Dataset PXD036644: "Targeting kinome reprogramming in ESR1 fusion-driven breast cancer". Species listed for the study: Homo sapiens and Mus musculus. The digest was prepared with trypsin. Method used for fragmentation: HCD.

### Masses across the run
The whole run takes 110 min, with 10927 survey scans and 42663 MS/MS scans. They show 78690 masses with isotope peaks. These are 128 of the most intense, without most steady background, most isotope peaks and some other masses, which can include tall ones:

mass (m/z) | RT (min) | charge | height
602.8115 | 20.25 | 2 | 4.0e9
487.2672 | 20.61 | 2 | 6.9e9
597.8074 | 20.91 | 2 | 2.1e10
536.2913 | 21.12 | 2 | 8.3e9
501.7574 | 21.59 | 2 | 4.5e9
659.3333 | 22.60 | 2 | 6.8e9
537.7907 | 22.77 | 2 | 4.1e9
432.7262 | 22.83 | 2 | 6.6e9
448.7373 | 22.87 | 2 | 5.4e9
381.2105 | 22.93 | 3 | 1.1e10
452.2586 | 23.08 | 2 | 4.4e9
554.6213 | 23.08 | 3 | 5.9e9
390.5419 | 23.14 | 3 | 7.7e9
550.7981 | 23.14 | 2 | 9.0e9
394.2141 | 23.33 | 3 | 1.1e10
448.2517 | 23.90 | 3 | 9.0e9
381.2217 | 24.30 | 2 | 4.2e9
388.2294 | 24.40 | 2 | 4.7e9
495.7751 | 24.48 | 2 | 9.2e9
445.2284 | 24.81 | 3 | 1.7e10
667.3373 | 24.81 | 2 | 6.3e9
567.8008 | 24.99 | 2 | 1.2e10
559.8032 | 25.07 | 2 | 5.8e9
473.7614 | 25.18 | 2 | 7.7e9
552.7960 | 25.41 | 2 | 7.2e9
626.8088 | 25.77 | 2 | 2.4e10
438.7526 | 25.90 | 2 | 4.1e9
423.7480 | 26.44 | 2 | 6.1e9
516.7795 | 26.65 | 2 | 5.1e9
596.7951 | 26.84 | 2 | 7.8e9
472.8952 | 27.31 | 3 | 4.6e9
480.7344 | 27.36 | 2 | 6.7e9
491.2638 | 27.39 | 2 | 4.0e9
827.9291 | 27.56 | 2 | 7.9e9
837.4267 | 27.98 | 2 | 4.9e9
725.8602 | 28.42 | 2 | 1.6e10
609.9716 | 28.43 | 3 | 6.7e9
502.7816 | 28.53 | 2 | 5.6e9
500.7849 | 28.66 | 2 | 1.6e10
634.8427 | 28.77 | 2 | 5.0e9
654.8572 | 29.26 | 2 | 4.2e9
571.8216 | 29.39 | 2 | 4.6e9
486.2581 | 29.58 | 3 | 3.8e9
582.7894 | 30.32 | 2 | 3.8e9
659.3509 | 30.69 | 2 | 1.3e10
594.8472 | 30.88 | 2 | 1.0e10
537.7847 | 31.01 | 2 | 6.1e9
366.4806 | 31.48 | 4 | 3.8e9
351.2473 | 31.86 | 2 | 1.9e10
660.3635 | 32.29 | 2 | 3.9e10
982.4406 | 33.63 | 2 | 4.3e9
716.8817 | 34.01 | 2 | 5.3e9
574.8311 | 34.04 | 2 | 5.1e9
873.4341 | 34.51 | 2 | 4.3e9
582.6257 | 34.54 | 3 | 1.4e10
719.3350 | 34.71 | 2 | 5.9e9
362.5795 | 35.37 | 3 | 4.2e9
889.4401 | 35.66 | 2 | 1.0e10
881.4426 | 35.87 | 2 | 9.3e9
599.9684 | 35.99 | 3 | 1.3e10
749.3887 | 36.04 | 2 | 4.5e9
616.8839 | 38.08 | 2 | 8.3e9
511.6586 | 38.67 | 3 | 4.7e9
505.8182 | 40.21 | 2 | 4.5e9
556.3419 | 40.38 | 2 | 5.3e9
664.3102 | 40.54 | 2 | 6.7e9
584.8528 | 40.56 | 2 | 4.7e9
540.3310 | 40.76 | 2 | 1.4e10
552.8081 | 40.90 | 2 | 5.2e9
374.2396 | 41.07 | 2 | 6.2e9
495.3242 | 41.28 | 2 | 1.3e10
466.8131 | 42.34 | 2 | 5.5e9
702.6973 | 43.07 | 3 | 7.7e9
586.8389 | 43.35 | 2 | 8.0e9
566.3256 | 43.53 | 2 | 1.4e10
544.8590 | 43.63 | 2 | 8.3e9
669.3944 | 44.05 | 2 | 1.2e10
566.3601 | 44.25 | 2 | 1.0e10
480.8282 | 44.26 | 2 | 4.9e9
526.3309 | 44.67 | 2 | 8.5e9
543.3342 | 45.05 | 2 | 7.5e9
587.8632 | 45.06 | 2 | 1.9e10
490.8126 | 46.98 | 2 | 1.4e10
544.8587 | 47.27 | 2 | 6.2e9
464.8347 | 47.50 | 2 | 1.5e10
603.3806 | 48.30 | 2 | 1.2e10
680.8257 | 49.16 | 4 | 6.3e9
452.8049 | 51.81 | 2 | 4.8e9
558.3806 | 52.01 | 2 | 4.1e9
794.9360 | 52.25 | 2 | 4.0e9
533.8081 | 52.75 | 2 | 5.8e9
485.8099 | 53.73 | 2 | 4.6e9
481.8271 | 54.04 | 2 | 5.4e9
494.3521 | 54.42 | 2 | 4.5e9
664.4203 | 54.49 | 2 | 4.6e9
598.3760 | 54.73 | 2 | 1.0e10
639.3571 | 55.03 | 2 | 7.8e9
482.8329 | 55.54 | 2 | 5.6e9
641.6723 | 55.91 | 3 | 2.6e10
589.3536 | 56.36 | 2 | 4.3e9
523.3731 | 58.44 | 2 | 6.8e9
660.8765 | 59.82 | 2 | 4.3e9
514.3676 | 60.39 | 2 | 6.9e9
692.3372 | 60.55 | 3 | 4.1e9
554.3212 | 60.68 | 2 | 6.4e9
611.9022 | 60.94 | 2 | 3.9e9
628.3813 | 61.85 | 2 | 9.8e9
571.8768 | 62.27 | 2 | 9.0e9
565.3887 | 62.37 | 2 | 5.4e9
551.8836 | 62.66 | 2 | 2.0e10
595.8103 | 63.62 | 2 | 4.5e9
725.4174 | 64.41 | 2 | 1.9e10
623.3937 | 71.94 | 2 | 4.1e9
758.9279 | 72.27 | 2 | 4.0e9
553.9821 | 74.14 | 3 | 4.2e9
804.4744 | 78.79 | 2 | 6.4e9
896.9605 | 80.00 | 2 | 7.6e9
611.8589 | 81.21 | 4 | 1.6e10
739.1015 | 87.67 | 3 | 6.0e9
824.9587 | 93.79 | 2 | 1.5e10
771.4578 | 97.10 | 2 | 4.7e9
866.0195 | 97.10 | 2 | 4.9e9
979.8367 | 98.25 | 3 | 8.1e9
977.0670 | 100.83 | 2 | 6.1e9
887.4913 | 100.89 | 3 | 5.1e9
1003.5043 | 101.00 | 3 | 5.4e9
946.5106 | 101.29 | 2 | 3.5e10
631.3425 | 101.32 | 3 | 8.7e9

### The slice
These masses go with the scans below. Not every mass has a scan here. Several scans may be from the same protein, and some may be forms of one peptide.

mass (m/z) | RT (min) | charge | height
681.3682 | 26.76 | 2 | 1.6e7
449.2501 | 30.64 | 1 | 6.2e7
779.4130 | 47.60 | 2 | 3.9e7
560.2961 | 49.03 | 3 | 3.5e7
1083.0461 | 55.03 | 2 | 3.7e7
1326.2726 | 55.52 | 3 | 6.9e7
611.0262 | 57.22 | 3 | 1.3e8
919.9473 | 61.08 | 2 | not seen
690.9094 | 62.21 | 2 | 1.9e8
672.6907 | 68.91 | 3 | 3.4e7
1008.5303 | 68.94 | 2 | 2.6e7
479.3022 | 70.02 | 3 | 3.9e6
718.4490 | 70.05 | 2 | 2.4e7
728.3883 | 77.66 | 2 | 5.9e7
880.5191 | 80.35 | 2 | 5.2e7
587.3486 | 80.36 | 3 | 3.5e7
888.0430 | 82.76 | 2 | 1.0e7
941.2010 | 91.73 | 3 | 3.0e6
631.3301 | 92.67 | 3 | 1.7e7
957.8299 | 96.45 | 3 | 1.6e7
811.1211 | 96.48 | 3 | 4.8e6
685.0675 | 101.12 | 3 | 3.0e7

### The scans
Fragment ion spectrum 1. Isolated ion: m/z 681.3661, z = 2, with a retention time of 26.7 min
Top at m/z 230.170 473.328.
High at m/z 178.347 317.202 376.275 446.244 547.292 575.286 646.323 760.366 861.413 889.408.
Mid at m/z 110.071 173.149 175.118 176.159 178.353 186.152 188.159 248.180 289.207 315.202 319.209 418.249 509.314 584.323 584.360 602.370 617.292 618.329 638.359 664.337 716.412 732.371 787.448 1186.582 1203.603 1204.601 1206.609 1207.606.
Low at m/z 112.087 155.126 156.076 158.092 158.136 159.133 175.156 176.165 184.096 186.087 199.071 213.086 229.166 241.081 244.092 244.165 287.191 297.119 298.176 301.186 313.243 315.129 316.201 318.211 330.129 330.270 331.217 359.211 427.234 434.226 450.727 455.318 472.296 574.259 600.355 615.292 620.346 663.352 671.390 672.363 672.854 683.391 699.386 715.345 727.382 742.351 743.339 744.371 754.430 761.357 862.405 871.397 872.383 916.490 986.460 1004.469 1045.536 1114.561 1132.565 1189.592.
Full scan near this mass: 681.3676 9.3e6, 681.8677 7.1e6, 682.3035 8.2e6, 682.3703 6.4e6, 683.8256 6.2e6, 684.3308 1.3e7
Interpreted peaks: 158.092 -> internal AN-CO; 186.087 -> internal AN; 230.170 -> whole tag; 244.092 -> internal NE; 289.207 -> a1; 297.119 -> internal EAN-H2O; 315.129 -> internal EAN; 317.202 -> b1; 330.129 -> internal EEA; 376.275 -> y1; 418.249 -> a2; 446.244 -> b2; 455.318 -> y2-H2O; 473.328 -> y2; 547.292 -> a3; 575.286 -> b3; 584.360 -> y3-H2O; 602.370 -> y3; 618.329 -> a4; 646.323 -> b4; 672.363 -> precursor-H2O²⁺; 672.854 -> precursor-NH3²⁺; 699.386 -> y4-NH3; 716.412 -> y4; 732.371 -> a5; 742.351 -> b5-H2O; 743.339 -> b5-NH3; 760.366 -> b5; 787.448 -> y5; 861.413 -> a6; 871.397 -> b6-H2O; 872.383 -> b6-NH3; 889.408 -> b6; 916.490 -> y6; 986.460 -> b7; 1045.536 -> y7
Likeliest peptide: [TMT6plex]-SEEANEPK[TMT6plex]
ID confidence: 99%

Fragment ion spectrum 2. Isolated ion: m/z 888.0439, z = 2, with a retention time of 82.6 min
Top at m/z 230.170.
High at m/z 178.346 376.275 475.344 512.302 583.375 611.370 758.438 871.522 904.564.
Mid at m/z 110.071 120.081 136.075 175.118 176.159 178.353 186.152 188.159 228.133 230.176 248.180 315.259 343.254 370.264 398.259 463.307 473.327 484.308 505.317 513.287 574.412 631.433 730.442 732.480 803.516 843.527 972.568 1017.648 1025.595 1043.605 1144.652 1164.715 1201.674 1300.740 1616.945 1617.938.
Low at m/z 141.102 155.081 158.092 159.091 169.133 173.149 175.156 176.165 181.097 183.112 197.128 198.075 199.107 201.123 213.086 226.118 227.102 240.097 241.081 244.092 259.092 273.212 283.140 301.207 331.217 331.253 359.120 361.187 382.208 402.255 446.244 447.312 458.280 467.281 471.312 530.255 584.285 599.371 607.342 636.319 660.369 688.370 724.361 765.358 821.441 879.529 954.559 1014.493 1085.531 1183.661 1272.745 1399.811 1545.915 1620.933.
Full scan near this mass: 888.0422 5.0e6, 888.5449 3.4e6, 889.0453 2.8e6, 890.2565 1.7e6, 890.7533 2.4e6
Interpreted peaks: 120.081 -> immonium F; 230.170 -> whole tag; 361.187 -> internal NVF; 370.264 -> a2; 376.275 -> y1; 398.259 -> b2; 475.344 -> y2; 484.308 -> a3; 512.302 -> b3; 574.412 -> y3; 583.375 -> a4; 611.370 -> b4; 631.433 -> y4; 730.442 -> a5; 732.480 -> y5; 758.438 -> b5; 803.516 -> y6; 843.527 -> a6; 871.522 -> b6; 879.529 -> precursor-NH3²⁺; 904.564 -> y7; 954.559 -> b7-H2O; 972.568 -> b7; 1017.648 -> y8; 1025.595 -> b8-H2O; 1043.605 -> b8; 1144.652 -> b9; 1164.715 -> y9; 1183.661 -> b10-H2O; 1201.674 -> b10; 1272.745 -> a11; 1300.740 -> b11; 1399.811 -> b12
Likeliest peptide: [TMT6plex]-PANVFITATGVVK[TMT6plex]
ID confidence: 99%

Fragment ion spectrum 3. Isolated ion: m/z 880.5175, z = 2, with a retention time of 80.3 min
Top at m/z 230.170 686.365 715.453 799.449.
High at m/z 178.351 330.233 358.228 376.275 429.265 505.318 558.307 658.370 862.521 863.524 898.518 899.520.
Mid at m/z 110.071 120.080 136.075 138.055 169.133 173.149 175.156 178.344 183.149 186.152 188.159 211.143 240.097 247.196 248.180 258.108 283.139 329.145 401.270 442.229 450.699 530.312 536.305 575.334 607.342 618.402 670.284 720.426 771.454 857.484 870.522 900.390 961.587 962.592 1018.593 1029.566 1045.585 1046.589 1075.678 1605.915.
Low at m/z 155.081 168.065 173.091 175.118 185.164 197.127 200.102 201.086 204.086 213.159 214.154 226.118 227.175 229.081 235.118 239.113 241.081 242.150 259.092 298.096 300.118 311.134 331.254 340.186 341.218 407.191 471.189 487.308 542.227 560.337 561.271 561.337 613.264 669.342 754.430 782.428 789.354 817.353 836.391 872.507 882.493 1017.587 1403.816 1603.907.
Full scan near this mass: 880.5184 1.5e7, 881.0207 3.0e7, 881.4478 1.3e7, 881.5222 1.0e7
Interpreted peaks: 120.080 -> immonium F; 173.091 -> internal AE-CO; 183.149 -> internal PL-CO; 185.164 -> internal LV-CO; 201.086 -> internal AE; 211.143 -> internal PL; 213.159 -> internal LV; 214.154 -> internal QL-CO; 230.170 -> whole tag; 240.097 -> internal EQ-H2O; 242.150 -> internal QL; 258.108 -> internal EQ; 311.134 -> internal AEQ-H2O; 329.145 -> internal AEQ; 330.233 -> a1; 340.186 -> internal PLE; 341.218 -> internal QLV; 358.228 -> b1; 376.275 -> y1; 401.270 -> a2; 429.265 -> b2; 442.229 -> internal AEQL; 487.308 -> y2-H2O; 505.318 -> y2; 530.312 -> a3; 558.307 -> b3; 618.402 -> y3; 658.370 -> a4; 669.342 -> b4-NH3; 686.365 -> b4; 715.453 -> y4; 771.454 -> a5; 782.428 -> b5-NH3; 799.449 -> b5; 862.521 -> y5; 863.524 -> y5 iso1; 870.522 -> a6; 898.518 -> b6; 899.520 -> b6 iso1; 961.587 -> y6; 1017.587 -> a7; 1045.585 -> b7
Likeliest peptide: [TMT6plex]-QAEQLVFPLEK[TMT6plex]
ID confidence: 99%

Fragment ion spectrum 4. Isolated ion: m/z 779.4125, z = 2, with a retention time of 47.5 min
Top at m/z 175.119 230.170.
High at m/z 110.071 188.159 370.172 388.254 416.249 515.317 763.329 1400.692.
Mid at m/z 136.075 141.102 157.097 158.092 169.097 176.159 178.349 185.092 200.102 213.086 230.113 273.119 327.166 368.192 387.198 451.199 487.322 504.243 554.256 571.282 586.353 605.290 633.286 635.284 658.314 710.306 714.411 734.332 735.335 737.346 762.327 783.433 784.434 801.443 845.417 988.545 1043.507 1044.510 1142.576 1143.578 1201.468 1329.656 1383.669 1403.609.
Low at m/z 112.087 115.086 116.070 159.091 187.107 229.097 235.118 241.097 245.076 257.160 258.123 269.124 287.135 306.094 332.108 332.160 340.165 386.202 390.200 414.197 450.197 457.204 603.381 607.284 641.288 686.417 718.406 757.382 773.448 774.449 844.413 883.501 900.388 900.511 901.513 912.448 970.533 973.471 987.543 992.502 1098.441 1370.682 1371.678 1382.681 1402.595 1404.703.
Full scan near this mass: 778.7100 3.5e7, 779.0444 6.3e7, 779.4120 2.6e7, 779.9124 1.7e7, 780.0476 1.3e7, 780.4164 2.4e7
Interpreted peaks: 112.087 -> immonium R-NH3; 158.092 -> y1-NH3; 159.091 -> immonium W; 175.119 -> y1; 230.170 -> whole tag; 269.124 -> internal AQS-H2O; 273.119 -> y2-NH3; 287.135 -> internal AQS; 370.172 -> y3-NH3; 386.202 -> internal VAQS; 387.198 -> y3; 388.254 -> a1; 414.197 -> y8-NH3²⁺; 416.249 -> b1; 457.204 -> y4-NH3; 487.322 -> a2; 515.317 -> b2; 554.256 -> y5-NH3; 571.282 -> y5; 586.353 -> b3; 641.288 -> y6-NH3; 658.314 -> y6; 686.417 -> a4; 714.411 -> b4; 757.382 -> y7; 773.448 -> a5; 783.433 -> b5-H2O; 801.443 -> b5; 844.413 -> y8; 900.511 -> b6; 987.543 -> b7; 1043.507 -> y10; 1142.576 -> y11
Likeliest peptide: [TMT6plex]-WVAQSVSPSPDR
ID confidence: 99%

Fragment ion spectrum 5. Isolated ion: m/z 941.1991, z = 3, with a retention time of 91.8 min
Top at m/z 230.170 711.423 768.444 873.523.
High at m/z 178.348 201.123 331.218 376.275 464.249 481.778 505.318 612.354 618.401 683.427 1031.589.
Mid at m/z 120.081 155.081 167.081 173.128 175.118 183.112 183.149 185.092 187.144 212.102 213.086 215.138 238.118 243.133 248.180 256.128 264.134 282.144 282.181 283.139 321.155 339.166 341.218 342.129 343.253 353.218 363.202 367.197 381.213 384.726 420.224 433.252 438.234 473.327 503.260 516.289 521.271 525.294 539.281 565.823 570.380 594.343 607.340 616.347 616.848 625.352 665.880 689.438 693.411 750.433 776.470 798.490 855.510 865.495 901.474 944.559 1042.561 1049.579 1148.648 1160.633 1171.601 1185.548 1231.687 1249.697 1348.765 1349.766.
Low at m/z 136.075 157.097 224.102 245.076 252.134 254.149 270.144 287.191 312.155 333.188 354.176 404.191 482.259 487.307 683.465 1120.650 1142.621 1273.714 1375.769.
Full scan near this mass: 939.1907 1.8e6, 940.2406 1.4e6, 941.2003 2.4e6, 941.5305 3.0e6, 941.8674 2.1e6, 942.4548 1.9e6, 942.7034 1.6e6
Interpreted peaks: 155.081 -> internal GP; 157.097 -> internal VG; 167.081 -> internal PS-H2O; 173.128 -> internal VT-CO; 183.112 -> internal VT-H2O; 185.092 -> internal PS; 187.144 -> internal TL-CO; 201.123 -> internal VT; 215.138 -> internal TL; 230.170 -> whole tag; 238.118 -> internal SAP-H2O; 243.133 -> internal LE; 252.134 -> internal GPP; 254.149 -> internal VGP; 256.128 -> internal SAP; 264.134 -> internal PPS-H2O; 282.144 -> internal PPS; 331.218 -> b1; 339.166 -> internal GPPS; 376.275 -> y1; 381.213 -> internal PPSV; 438.234 -> internal PPSVG; 482.259 -> internal PPSVT; 487.307 -> y2-H2O; 505.318 -> y2; 594.343 -> b4-H2O; 612.354 -> b4; 618.401 -> y3; 683.427 -> a5; 689.438 -> y4; 693.411 -> b5-H2O; 711.423 -> b5; 750.433 -> b6-H2O; 768.444 -> b6; 776.470 -> y5; 855.510 -> y6-H2O; 865.495 -> b7; 873.523 -> y6; 944.559 -> y7; 1031.589 -> y8; 1049.579 -> b9; 1120.650 -> a10; 1142.621 -> y9-H2O; 1148.648 -> b10; 1160.633 -> y9; 1231.687 -> b11-H2O; 1249.697 -> b11; 1273.714 -> y10; 1348.765 -> b12; 1349.766 -> b12 iso1
Likeliest peptide: [TMT6plex]-TPPSVGPPSVTVVTLESAPSALEK[TMT6plex]
ID confidence: 99%

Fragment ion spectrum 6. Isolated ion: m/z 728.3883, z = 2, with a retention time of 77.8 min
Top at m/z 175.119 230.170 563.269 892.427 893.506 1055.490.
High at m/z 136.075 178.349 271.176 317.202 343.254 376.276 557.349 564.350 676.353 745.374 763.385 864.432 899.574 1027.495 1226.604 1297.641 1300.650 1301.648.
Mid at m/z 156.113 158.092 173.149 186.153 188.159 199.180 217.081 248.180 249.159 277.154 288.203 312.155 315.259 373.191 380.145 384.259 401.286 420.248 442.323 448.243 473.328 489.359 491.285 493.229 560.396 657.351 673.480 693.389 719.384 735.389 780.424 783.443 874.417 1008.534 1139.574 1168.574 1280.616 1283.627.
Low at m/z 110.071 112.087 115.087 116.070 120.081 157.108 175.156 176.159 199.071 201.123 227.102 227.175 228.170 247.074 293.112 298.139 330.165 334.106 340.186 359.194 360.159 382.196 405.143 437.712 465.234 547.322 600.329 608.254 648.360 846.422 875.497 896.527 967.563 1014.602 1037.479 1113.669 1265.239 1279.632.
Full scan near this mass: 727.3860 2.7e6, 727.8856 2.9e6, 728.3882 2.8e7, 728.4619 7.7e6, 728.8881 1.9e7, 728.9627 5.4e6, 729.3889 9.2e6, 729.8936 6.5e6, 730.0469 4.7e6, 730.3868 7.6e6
Interpreted peaks: 112.087 -> immonium R-NH3; 136.075 -> immonium Y; 157.108 -> y1-H2O; 158.092 -> y1-NH3; 175.119 -> y1; 199.071 -> internal SE-H2O; 199.180 -> internal II-CO; 201.123 -> internal LS; 217.081 -> internal SE; 227.175 -> internal II; 230.170 -> whole tag; 247.074 -> internal MD; 249.159 -> internal YI-CO; 271.176 -> y2-NH3; 277.154 -> internal YI; 288.203 -> y2; 293.112 -> internal EY; 312.155 -> internal LSE-H2O; 317.202 -> b1; 330.165 -> internal LSE; 360.159 -> internal MDL; 380.145 -> internal SEY; 384.259 -> y3-NH3; 401.286 -> y3; 420.248 -> a2; 448.243 -> b2; 493.229 -> internal LSEY; 547.322 -> y4-NH3; 563.269 -> b3; 564.350 -> y4; 648.360 -> a4; 676.353 -> b4; 693.389 -> y5; 719.384 -> precursor-H2O²⁺; 735.389 -> a5; 745.374 -> b5-H2O; 763.385 -> b5; 780.424 -> y6; 864.432 -> a6; 874.417 -> b6-H2O; 875.497 -> y7-H2O; 892.427 -> b6; 893.506 -> y7; 1008.534 -> y8; 1027.495 -> a7; 1037.479 -> b7-H2O; 1055.490 -> b7; 1139.574 -> y9; 1168.574 -> b8
Likeliest peptide: [TMT6plex]-SMDLSEYIIR
ID confidence: 99%
Likely interfering peptide: [TMT6plex]-IVDPEIALK[TMT6plex] (2+), giving 376.276 -> y1; 442.323 -> b2; 489.359 -> y2; 557.349 -> b3; 560.396 -> y3; 673.480 -> y4; 783.443 -> b5; 896.527 -> b6; 899.574 -> y6; 967.563 -> b7; 1014.602 -> y7; 1113.669 -> y8

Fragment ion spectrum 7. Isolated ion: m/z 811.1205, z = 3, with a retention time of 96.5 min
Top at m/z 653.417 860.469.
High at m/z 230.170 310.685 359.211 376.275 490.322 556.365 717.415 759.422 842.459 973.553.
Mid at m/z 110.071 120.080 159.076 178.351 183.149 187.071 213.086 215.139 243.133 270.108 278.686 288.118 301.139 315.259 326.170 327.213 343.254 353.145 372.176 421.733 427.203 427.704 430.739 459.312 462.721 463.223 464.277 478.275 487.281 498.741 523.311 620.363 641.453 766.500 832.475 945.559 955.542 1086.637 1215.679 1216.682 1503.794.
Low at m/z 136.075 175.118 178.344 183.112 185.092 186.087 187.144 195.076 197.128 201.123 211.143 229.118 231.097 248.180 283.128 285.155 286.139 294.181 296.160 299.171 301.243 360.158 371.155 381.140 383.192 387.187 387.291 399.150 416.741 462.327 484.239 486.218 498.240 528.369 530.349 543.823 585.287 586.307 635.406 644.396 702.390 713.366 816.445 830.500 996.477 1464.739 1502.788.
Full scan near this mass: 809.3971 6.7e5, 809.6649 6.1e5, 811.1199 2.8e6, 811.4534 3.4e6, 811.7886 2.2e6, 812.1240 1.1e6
Interpreted peaks: 120.080 -> immonium F; 159.076 -> internal TG; 183.149 -> internal IP-CO; 187.071 -> internal GE; 187.144 -> internal TI-CO; 197.128 -> internal TI-H2O; 201.123 -> internal EV-CO; 211.143 -> internal IP; 213.086 -> internal ET-H2O; 215.139 -> internal TI; 229.118 -> internal EV; 230.170 -> whole tag; 231.097 -> internal ET; 243.133 -> internal LE; 270.108 -> internal PGD; 278.686 -> y3-CH4SO²⁺; 286.139 -> internal GEV; 288.118 -> internal ETG; 310.685 -> y3²⁺; 315.259 -> a1; 327.213 -> y4-CH4SO²⁺; 343.254 -> b1; 359.211 -> y4²⁺; 371.155 -> internal PGDT; 376.275 -> y1; 387.187 -> internal GDTI; 459.312 -> y2-CH4SO; 462.327 -> a2; 484.239 -> internal PGDTI; 490.322 -> b2; 523.311 -> y2; 556.365 -> y3-CH4SO; 620.363 -> y3; 644.396 -> b4; 653.417 -> y4-CH4SO; 717.415 -> y4; 759.422 -> b5; 766.500 -> y5-CH4SO; 830.500 -> y5; 832.475 -> a6; 842.459 -> b6-H2O; 860.469 -> b6; 945.559 -> a7; 955.542 -> b7-H2O; 973.553 -> b7; 1086.637 -> b8; 1215.679 -> b9; 1216.682 -> y9; 1502.788 -> b12; 1503.794 -> b12 iso1
Likeliest peptide: [TMT6plex]-IFPGDTILETGEVIPPM[Oxidation]K[TMT6plex]
ID confidence: 99%

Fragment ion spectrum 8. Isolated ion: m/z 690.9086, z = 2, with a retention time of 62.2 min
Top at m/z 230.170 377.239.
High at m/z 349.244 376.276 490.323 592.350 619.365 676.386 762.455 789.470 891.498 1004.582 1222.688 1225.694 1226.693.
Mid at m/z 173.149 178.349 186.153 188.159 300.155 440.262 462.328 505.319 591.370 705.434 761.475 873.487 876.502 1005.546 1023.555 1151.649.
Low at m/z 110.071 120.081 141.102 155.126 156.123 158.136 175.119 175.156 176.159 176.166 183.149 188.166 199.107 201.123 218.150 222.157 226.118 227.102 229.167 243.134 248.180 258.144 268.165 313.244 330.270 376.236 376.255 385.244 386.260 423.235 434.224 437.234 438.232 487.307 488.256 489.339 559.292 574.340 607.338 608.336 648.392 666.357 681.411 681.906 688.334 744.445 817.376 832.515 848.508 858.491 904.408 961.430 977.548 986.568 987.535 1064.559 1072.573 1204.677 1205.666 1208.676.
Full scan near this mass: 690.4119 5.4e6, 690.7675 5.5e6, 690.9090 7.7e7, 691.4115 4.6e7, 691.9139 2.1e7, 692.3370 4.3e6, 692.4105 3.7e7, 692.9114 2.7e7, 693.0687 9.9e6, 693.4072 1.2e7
Interpreted peaks: 120.081 -> immonium F; 201.123 -> internal IS; 230.170 -> whole tag; 243.134 -> internal IE; 258.144 -> internal GIS; 300.155 -> internal IEG; 349.244 -> a1; 376.276 -> y1; 377.239 -> b1; 462.328 -> a2; 487.307 -> y2-H2O; 490.323 -> b2; 505.319 -> y2; 574.340 -> y3-H2O; 591.370 -> a3; 592.350 -> y3; 619.365 -> b3; 648.392 -> a4; 676.386 -> b4; 681.906 -> precursor-H2O²⁺; 705.434 -> y4; 744.445 -> y5-H2O; 761.475 -> a5; 762.455 -> y5; 789.470 -> b5; 848.508 -> a6; 858.491 -> b6-H2O; 873.487 -> y6-H2O; 876.502 -> b6; 891.498 -> y6; 977.548 -> a7; 986.568 -> y7-H2O; 987.535 -> b7-H2O; 1004.582 -> y7; 1005.546 -> b7
Likeliest peptide: [TMT6plex]-FIEGISEK[TMT6plex]
ID confidence: 99%

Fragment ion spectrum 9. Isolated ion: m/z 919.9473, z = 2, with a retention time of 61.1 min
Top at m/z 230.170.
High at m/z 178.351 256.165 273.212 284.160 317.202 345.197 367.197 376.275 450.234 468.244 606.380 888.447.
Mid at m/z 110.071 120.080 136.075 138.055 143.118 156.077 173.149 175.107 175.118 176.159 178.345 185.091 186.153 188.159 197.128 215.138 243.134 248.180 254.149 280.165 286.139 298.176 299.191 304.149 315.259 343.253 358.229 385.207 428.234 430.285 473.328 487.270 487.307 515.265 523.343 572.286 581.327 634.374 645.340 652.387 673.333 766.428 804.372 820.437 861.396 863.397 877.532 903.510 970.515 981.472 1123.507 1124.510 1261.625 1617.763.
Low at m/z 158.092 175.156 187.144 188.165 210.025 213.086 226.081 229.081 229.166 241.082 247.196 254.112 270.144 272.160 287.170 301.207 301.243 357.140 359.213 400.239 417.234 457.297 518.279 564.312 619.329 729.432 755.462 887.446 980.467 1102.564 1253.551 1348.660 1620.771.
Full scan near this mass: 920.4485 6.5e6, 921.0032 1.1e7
Interpreted peaks: none made
Likeliest peptide: unassigned

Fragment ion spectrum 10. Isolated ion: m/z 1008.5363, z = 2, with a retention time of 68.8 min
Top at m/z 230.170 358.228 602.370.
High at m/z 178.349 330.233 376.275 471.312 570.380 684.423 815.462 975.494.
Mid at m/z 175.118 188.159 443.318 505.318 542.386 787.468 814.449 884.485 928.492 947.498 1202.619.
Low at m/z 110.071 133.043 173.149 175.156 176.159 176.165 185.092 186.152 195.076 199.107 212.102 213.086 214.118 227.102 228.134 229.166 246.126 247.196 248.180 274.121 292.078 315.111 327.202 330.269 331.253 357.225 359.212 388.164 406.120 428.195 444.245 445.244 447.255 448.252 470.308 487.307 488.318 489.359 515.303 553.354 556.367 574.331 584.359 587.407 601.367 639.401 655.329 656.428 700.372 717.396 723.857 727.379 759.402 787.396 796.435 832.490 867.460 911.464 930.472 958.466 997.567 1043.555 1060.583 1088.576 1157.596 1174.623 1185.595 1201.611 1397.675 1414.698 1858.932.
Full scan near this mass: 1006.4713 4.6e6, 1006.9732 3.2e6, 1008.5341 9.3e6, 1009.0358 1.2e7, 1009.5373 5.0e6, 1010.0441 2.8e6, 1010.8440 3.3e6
Interpreted peaks: 133.043 -> immonium C(cam); 185.092 -> internal PD-CO; 199.107 -> internal PE-CO; 212.102 -> internal NP; 213.086 -> internal PD; 214.118 -> internal VN; 227.102 -> internal PE; 228.134 -> internal IN; 230.170 -> whole tag; 246.126 -> internal C[Carbamidomethyl]I-CO; 274.121 -> internal C[Carbamidomethyl]I; 292.078 -> internal MC[Carbamidomethyl]; 327.202 -> internal LVN; 330.233 -> a1; 358.228 -> b1; 376.275 -> y1; 388.164 -> internal C[Carbamidomethyl]IN; 406.120 -> internal NMC[Carbamidomethyl]; 443.318 -> a2; 471.312 -> b2; 487.307 -> y2-H2O; 505.318 -> y2; 542.386 -> a3; 553.354 -> b3-NH3; 570.380 -> b3; 584.359 -> y3-H2O; 602.370 -> y3; 656.428 -> a4; 684.423 -> b4; 700.372 -> y4-NH3; 717.396 -> y4; 787.468 -> a5; 796.435 -> y5-H2O; 814.449 -> y5; 815.462 -> b5; 911.464 -> y6-NH3; 928.492 -> y6; 947.498 -> a6; 958.466 -> b6-NH3; 975.494 -> b6; 1060.583 -> a7; 1088.576 -> b7; 1174.623 -> a8; 1185.595 -> b8-NH3; 1201.611 -> y8; 1202.619 -> b8; 1397.675 -> b10-NH3; 1414.698 -> b10
Likeliest peptide: [TMT6plex]-QLVNMC[Carbamidomethyl]INPDPEK[TMT6plex]
ID confidence: 99%

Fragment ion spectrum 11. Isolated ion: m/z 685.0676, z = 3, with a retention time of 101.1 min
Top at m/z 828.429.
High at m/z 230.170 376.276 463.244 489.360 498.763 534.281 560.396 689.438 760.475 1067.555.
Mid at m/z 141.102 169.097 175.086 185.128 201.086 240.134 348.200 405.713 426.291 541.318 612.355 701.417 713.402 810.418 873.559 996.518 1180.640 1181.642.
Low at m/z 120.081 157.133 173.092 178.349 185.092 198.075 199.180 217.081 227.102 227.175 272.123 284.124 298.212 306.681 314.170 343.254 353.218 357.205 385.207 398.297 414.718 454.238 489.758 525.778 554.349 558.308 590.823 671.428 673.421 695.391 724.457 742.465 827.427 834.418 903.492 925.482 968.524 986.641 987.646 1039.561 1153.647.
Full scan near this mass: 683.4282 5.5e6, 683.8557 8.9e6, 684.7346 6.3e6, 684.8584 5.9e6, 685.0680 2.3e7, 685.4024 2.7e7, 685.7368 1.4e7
Interpreted peaks: 141.102 -> internal PA-CO; 157.133 -> internal AL-CO; 169.097 -> internal PA; 173.092 -> internal AT; 185.128 -> internal AL; 199.180 -> internal LI-CO; 201.086 -> internal AE; 217.081 -> internal TD; 227.175 -> internal LI; 230.170 -> whole tag; 240.134 -> internal PAA; 272.123 -> internal AEA; 284.124 -> internal DPA; 298.212 -> internal ALI; 314.170 -> internal IAE; 353.218 -> internal PAAL; 376.276 -> y1; 385.207 -> internal IAEA; 398.297 -> a2; 426.291 -> b2; 489.360 -> y2; 541.318 -> b3; 560.396 -> y3; 612.355 -> b4; 671.428 -> y4-H2O; 689.438 -> y4; 695.391 -> b5-H2O; 713.402 -> b5; 742.465 -> y5-H2O; 760.475 -> y5; 810.418 -> b6-H2O; 828.429 -> b6; 873.559 -> y6; 925.482 -> b7; 968.524 -> a8; 986.641 -> y7; 987.646 -> y7 iso1; 996.518 -> b8; 1039.561 -> a9; 1067.555 -> b9; 1180.640 -> b10; 1181.642 -> b10 iso1
Likeliest peptide: [TMT6plex]-PVDATDPAALIAEALK[TMT6plex]
ID confidence: 99%

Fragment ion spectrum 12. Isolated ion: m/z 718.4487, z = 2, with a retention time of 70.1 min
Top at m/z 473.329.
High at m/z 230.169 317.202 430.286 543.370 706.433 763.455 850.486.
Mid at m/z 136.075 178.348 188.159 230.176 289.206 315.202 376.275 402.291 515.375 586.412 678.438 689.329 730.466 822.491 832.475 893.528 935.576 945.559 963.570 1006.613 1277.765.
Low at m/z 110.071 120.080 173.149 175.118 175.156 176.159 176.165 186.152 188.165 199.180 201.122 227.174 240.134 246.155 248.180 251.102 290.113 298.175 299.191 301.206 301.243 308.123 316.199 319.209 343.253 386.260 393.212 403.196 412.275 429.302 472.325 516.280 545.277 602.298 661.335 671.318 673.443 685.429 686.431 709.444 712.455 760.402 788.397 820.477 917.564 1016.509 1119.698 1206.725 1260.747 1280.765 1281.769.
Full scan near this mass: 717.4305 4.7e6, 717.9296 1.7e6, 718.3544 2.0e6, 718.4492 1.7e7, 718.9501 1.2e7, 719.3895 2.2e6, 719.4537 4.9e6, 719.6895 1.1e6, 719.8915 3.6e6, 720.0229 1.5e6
Interpreted peaks: 136.075 -> immonium Y; 199.180 -> internal LL-CO; 201.122 -> internal SI; 227.174 -> internal LL; 230.169 -> whole tag; 289.206 -> a1; 290.113 -> internal YGS-H2O; 298.175 -> internal SIP; 308.123 -> internal YGS; 317.202 -> b1; 376.275 -> y1; 402.291 -> a2; 412.275 -> b2-H2O; 430.286 -> b2; 473.329 -> y2; 515.375 -> a3; 543.370 -> b3; 586.412 -> y3; 673.443 -> y4; 678.438 -> a4; 706.433 -> b4; 709.444 -> precursor-H2O²⁺; 712.455 -> y5-H2O; 730.466 -> y5; 763.455 -> b5; 822.491 -> a6; 832.475 -> b6-H2O; 850.486 -> b6; 893.528 -> y6; 935.576 -> a7; 945.559 -> b7-H2O; 963.570 -> b7; 1006.613 -> y7; 1119.698 -> y8
Likeliest peptide: [TMT6plex]-SLLYGSIPK[TMT6plex]
ID confidence: 99%

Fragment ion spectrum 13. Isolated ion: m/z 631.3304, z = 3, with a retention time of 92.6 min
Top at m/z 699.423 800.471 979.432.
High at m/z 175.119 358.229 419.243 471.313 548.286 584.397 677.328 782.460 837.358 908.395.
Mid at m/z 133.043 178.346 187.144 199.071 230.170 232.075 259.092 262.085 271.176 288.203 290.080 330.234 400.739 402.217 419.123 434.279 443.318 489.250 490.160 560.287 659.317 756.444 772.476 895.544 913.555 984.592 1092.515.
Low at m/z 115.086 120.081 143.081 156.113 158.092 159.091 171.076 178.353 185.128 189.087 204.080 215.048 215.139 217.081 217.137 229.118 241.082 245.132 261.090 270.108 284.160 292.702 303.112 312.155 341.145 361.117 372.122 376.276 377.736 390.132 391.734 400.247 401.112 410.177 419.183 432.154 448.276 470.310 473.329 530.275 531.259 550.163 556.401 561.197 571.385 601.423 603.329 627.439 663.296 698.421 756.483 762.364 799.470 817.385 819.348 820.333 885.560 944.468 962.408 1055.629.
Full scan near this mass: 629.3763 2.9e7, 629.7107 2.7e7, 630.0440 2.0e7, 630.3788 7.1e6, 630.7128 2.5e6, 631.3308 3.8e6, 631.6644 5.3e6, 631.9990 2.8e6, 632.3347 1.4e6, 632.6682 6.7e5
Interpreted peaks: 115.086 -> internal AA-CO; 133.043 -> immonium C(cam); 143.081 -> internal AA; 158.092 -> y1-NH3; 175.119 -> y1; 185.128 -> internal IA; 187.144 -> internal TI-CO; 189.087 -> internal DT-CO; 199.071 -> internal DT-H2O; 204.080 -> internal AC[Carbamidomethyl]-CO; 215.139 -> internal TI; 217.081 -> internal DT; 217.137 -> internal ML-CO; 229.118 -> internal LD; 230.170 -> whole tag; 232.075 -> internal AC[Carbamidomethyl]; 241.082 -> internal EE-H2O; 245.132 -> internal ML; 259.092 -> internal EE; 261.090 -> internal EM; 262.085 -> internal C[Carbamidomethyl]E-CO; 271.176 -> y2-NH3; 288.203 -> y2; 290.080 -> internal C[Carbamidomethyl]E; 303.112 -> internal AAC[Carbamidomethyl]; 330.234 -> a1; 358.229 -> b1; 361.117 -> internal AC[Carbamidomethyl]E; 372.122 -> internal EEM-H2O; 390.132 -> internal EEM; 401.112 -> internal C[Carbamidomethyl]EE-H2O; 402.217 -> y3-NH3; 410.177 -> y6-H2O²⁺; 419.123 -> internal C[Carbamidomethyl]EE; 419.183 -> y6²⁺; 419.243 -> y3; 432.154 -> internal AAC[Carbamidomethyl]E; 443.318 -> a2; 471.313 -> b2; 490.160 -> internal AC[Carbamidomethyl]EE; 530.275 -> y4-H2O; 531.259 -> y4-NH3; 548.286 -> y4; 550.163 -> internal C[Carbamidomethyl]EEM; 556.401 -> a3; 584.397 -> b3; 659.317 -> y5-H2O; 677.328 -> y5; 699.423 -> b4; 772.476 -> a5; 782.460 -> b5-H2O; 800.471 -> b5; 819.348 -> y6-H2O; 820.333 -> y6-NH3; 837.358 -> y6; 885.560 -> a6; 895.544 -> b6-H2O; 908.395 -> y7; 913.555 -> b6; 962.408 -> y8-NH3; 979.432 -> y8; 984.592 -> b7; 1055.629 -> b8; 1092.515 -> y9
Likeliest peptide: [TMT6plex]-QLLDTIAAC[Carbamidomethyl]EEMLR
ID confidence: 99%

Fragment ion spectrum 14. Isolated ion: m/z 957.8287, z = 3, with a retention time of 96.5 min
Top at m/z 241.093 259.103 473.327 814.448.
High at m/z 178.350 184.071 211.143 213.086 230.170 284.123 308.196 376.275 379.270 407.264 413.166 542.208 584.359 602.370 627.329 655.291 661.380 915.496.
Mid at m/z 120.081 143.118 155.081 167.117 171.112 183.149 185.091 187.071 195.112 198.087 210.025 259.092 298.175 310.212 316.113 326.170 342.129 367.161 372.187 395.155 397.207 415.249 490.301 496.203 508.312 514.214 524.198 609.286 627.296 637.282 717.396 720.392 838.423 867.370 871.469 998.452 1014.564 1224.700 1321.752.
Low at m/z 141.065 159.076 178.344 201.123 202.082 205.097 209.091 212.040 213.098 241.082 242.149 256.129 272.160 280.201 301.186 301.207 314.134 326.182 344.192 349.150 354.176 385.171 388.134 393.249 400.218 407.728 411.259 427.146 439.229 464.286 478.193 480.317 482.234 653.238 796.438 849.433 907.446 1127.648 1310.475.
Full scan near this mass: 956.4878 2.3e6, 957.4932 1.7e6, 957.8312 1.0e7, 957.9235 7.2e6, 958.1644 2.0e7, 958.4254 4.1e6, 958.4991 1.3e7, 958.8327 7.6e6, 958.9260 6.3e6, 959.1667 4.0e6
Interpreted peaks: none made
Likeliest peptide: unidentified

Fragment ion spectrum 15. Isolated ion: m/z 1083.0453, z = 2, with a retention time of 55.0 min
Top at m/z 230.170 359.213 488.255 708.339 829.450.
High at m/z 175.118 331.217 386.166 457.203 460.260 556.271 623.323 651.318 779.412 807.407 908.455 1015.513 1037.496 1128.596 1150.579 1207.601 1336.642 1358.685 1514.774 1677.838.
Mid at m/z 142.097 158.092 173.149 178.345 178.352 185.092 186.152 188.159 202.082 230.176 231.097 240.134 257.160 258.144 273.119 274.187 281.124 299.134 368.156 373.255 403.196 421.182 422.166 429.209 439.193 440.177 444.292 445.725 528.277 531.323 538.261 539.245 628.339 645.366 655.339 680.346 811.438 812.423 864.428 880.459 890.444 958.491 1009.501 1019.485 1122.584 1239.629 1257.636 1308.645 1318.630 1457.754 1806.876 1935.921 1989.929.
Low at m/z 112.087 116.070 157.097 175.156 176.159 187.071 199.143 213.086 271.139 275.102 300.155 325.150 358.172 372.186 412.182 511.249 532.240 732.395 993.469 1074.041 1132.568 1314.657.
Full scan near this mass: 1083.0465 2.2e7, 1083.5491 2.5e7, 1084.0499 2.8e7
Interpreted peaks: 112.087 -> immonium R-NH3; 157.097 -> internal GV; 158.092 -> y1-NH3; 175.118 -> y1; 185.092 -> internal PS; 187.071 -> internal GE; 199.143 -> internal VV; 202.082 -> internal SN; 213.086 -> internal TE-H2O; 230.170 -> whole tag; 231.097 -> internal TE; 240.134 -> internal GVT-H2O; 257.160 -> y2-NH3; 258.144 -> internal GVT; 273.119 -> internal NSA; 274.187 -> y2; 281.124 -> internal PSN-H2O; 299.134 -> internal PSN; 300.155 -> internal ELG; 331.217 -> a1; 359.213 -> b1; 372.186 -> internal NSAV; 373.255 -> y3; 386.166 -> internal PSNS; 444.292 -> y4; 457.203 -> internal PSNSA; 460.260 -> a2; 488.255 -> b2; 531.323 -> y5; 556.271 -> internal PSNSAV; 623.323 -> a3; 628.339 -> y6-NH3; 645.366 -> y6; 651.318 -> b3; 680.346 -> a4; 708.339 -> b4; 732.395 -> y7; 779.412 -> a5; 807.407 -> b5; 811.438 -> y8-H2O; 812.423 -> y8-NH3; 829.450 -> y8; 880.459 -> a6; 890.444 -> b6-H2O; 908.455 -> b6; 958.491 -> y9; 1009.501 -> a7; 1015.513 -> y10; 1019.485 -> b7-H2O; 1037.496 -> b7; 1074.041 -> precursor-H2O²⁺; 1122.584 -> a8; 1128.596 -> y11; 1132.568 -> b8-H2O; 1150.579 -> b8; 1207.601 -> b9; 1239.629 -> y12-H2O; 1257.636 -> y12; 1308.645 -> a10; 1318.630 -> b10-H2O; 1336.642 -> b10; 1358.685 -> y13; 1457.754 -> y14; 1514.774 -> y15; 1677.838 -> y16; 1806.876 -> y17
Likeliest peptide: [TMT6plex]-EEYGVTELGEPSNSAVVR
ID confidence: 99%

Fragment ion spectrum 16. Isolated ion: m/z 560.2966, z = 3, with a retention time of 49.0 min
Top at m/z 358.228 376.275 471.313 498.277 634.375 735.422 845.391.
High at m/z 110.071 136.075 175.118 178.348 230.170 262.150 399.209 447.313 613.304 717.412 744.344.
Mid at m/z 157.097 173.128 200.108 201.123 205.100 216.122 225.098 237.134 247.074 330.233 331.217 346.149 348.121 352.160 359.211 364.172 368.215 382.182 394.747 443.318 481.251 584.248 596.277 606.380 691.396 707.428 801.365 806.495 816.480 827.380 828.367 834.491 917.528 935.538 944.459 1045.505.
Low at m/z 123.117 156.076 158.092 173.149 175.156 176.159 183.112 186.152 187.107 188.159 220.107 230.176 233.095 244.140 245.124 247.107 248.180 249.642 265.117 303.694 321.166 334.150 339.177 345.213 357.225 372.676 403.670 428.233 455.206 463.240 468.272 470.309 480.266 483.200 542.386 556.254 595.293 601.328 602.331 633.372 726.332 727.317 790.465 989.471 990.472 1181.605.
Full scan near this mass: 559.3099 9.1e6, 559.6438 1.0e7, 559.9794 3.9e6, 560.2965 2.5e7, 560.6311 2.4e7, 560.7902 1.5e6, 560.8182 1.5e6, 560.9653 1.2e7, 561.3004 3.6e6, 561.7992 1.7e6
Interpreted peaks: 110.071 -> immonium H; 136.075 -> immonium Y; 158.092 -> y1-NH3; 173.128 -> internal TV-CO; 175.118 -> y1; 183.112 -> internal TV-H2O; 200.108 -> y3²⁺; 201.123 -> internal TV; 205.100 -> internal TM-CO; 225.098 -> internal HS; 230.170 -> whole tag; 233.095 -> internal TM; 237.134 -> internal VH; 244.140 -> y2-H2O; 245.124 -> y2-NH3; 247.074 -> internal MD; 247.107 -> internal YT-H2O; 249.642 -> y4²⁺; 262.150 -> y2; 265.117 -> internal YT; 330.233 -> a1; 348.121 -> internal TMD; 352.160 -> internal DVH; 358.228 -> b1; 372.676 -> y6²⁺; 382.182 -> y3-NH3; 399.209 -> y3; 443.318 -> a2; 471.313 -> b2; 480.266 -> y4-H2O; 481.251 -> y4-NH3; 483.200 -> internal MDVH; 498.277 -> y4; 595.293 -> y5-H2O; 596.277 -> y5-NH3; 606.380 -> a3; 613.304 -> y5; 634.375 -> b3; 707.428 -> a4; 717.412 -> b4-H2O; 726.332 -> y6-H2O; 727.317 -> y6-NH3; 735.422 -> b4; 744.344 -> y6; 806.495 -> a5; 816.480 -> b5-H2O; 827.380 -> y7-H2O; 828.367 -> y7-NH3; 834.491 -> b5; 845.391 -> y7; 917.528 -> b6-H2O; 935.538 -> b6; 944.459 -> y8; 1045.505 -> y9; 1181.605 -> b8
Likeliest peptide: [TMT6plex]-QLYTVTMDVHSR
ID confidence: 99%

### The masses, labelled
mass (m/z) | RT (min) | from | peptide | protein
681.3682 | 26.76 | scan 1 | [TMT6plex]-SEEANEPK[TMT6plex] | SPEN
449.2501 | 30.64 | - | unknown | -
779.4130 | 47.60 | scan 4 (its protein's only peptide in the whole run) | [TMT6plex]-WVAQSVSPSPDR | Glyco-gag polyprotein (A0A7S8ZXA0) (rests on one peptide)
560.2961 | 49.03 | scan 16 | [TMT6plex]-QLYTVTMDVHSR | NAT10
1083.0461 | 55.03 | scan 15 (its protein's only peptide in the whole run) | [TMT6plex]-EEYGVTELGEPSNSAVVR | Ifitm2 (rests on one peptide)
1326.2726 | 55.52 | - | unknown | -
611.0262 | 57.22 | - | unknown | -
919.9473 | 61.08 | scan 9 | unknown | -
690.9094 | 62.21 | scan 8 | [TMT6plex]-FIEGISEK[TMT6plex] | NAT10
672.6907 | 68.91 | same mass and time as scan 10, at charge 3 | [TMT6plex]-QLVNMC[Carbamidomethyl]INPDPEK[TMT6plex] | NEK7
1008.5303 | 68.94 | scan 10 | [TMT6plex]-QLVNMC[Carbamidomethyl]INPDPEK[TMT6plex] | NEK7
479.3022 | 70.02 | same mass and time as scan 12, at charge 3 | [TMT6plex]-SLLYGSIPK[TMT6plex] | SLC25A1
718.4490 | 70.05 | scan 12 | [TMT6plex]-SLLYGSIPK[TMT6plex] | SLC25A1
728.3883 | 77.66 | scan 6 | [TMT6plex]-SMDLSEYIIR | NAT10
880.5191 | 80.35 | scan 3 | [TMT6plex]-QAEQLVFPLEK[TMT6plex] | UTP14A
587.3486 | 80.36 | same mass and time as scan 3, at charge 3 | [TMT6plex]-QAEQLVFPLEK[TMT6plex] | UTP14A
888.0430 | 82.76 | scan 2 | [TMT6plex]-PANVFITATGVVK[TMT6plex] | NEK7 (or a close relative)
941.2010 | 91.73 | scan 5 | [TMT6plex]-TPPSVGPPSVTVVTLESAPSALEK[TMT6plex] | SPEN
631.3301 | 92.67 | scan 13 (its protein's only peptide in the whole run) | [TMT6plex]-QLLDTIAAC[Carbamidomethyl]EEMLR | C1orf122 (or a close relative) (rests on one peptide)
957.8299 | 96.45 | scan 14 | unknown | -
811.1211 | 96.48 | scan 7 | [TMT6plex]-IFPGDTILETGEVIPPM[Oxidation]K[TMT6plex] | NDUFB6
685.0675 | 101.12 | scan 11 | [TMT6plex]-PVDATDPAALIAEALK[TMT6plex] | MTFR1

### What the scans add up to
- Scans 1 and 5: 2 peptides of Msx2-interacting protein (SPEN, Q96T58). These scans cover residues 1633-1656 and 1766-1773 of its 3664 residues.
- Scans 2 and 10: 2 peptides of Serine/threonine-protein kinase Nek7 (NEK7, Q8TDX7). These scans cover residues 164-176 and 269-281 of its 302 residues. 1 of the peptides could also come from a close relative.
- Scans 6, 8 and 16: 3 peptides of RNA cytidine acetyltransferase (NAT10, Q9H0A0). These scans cover residues 159-170, 267-274 and 957-966 of its 1025 residues.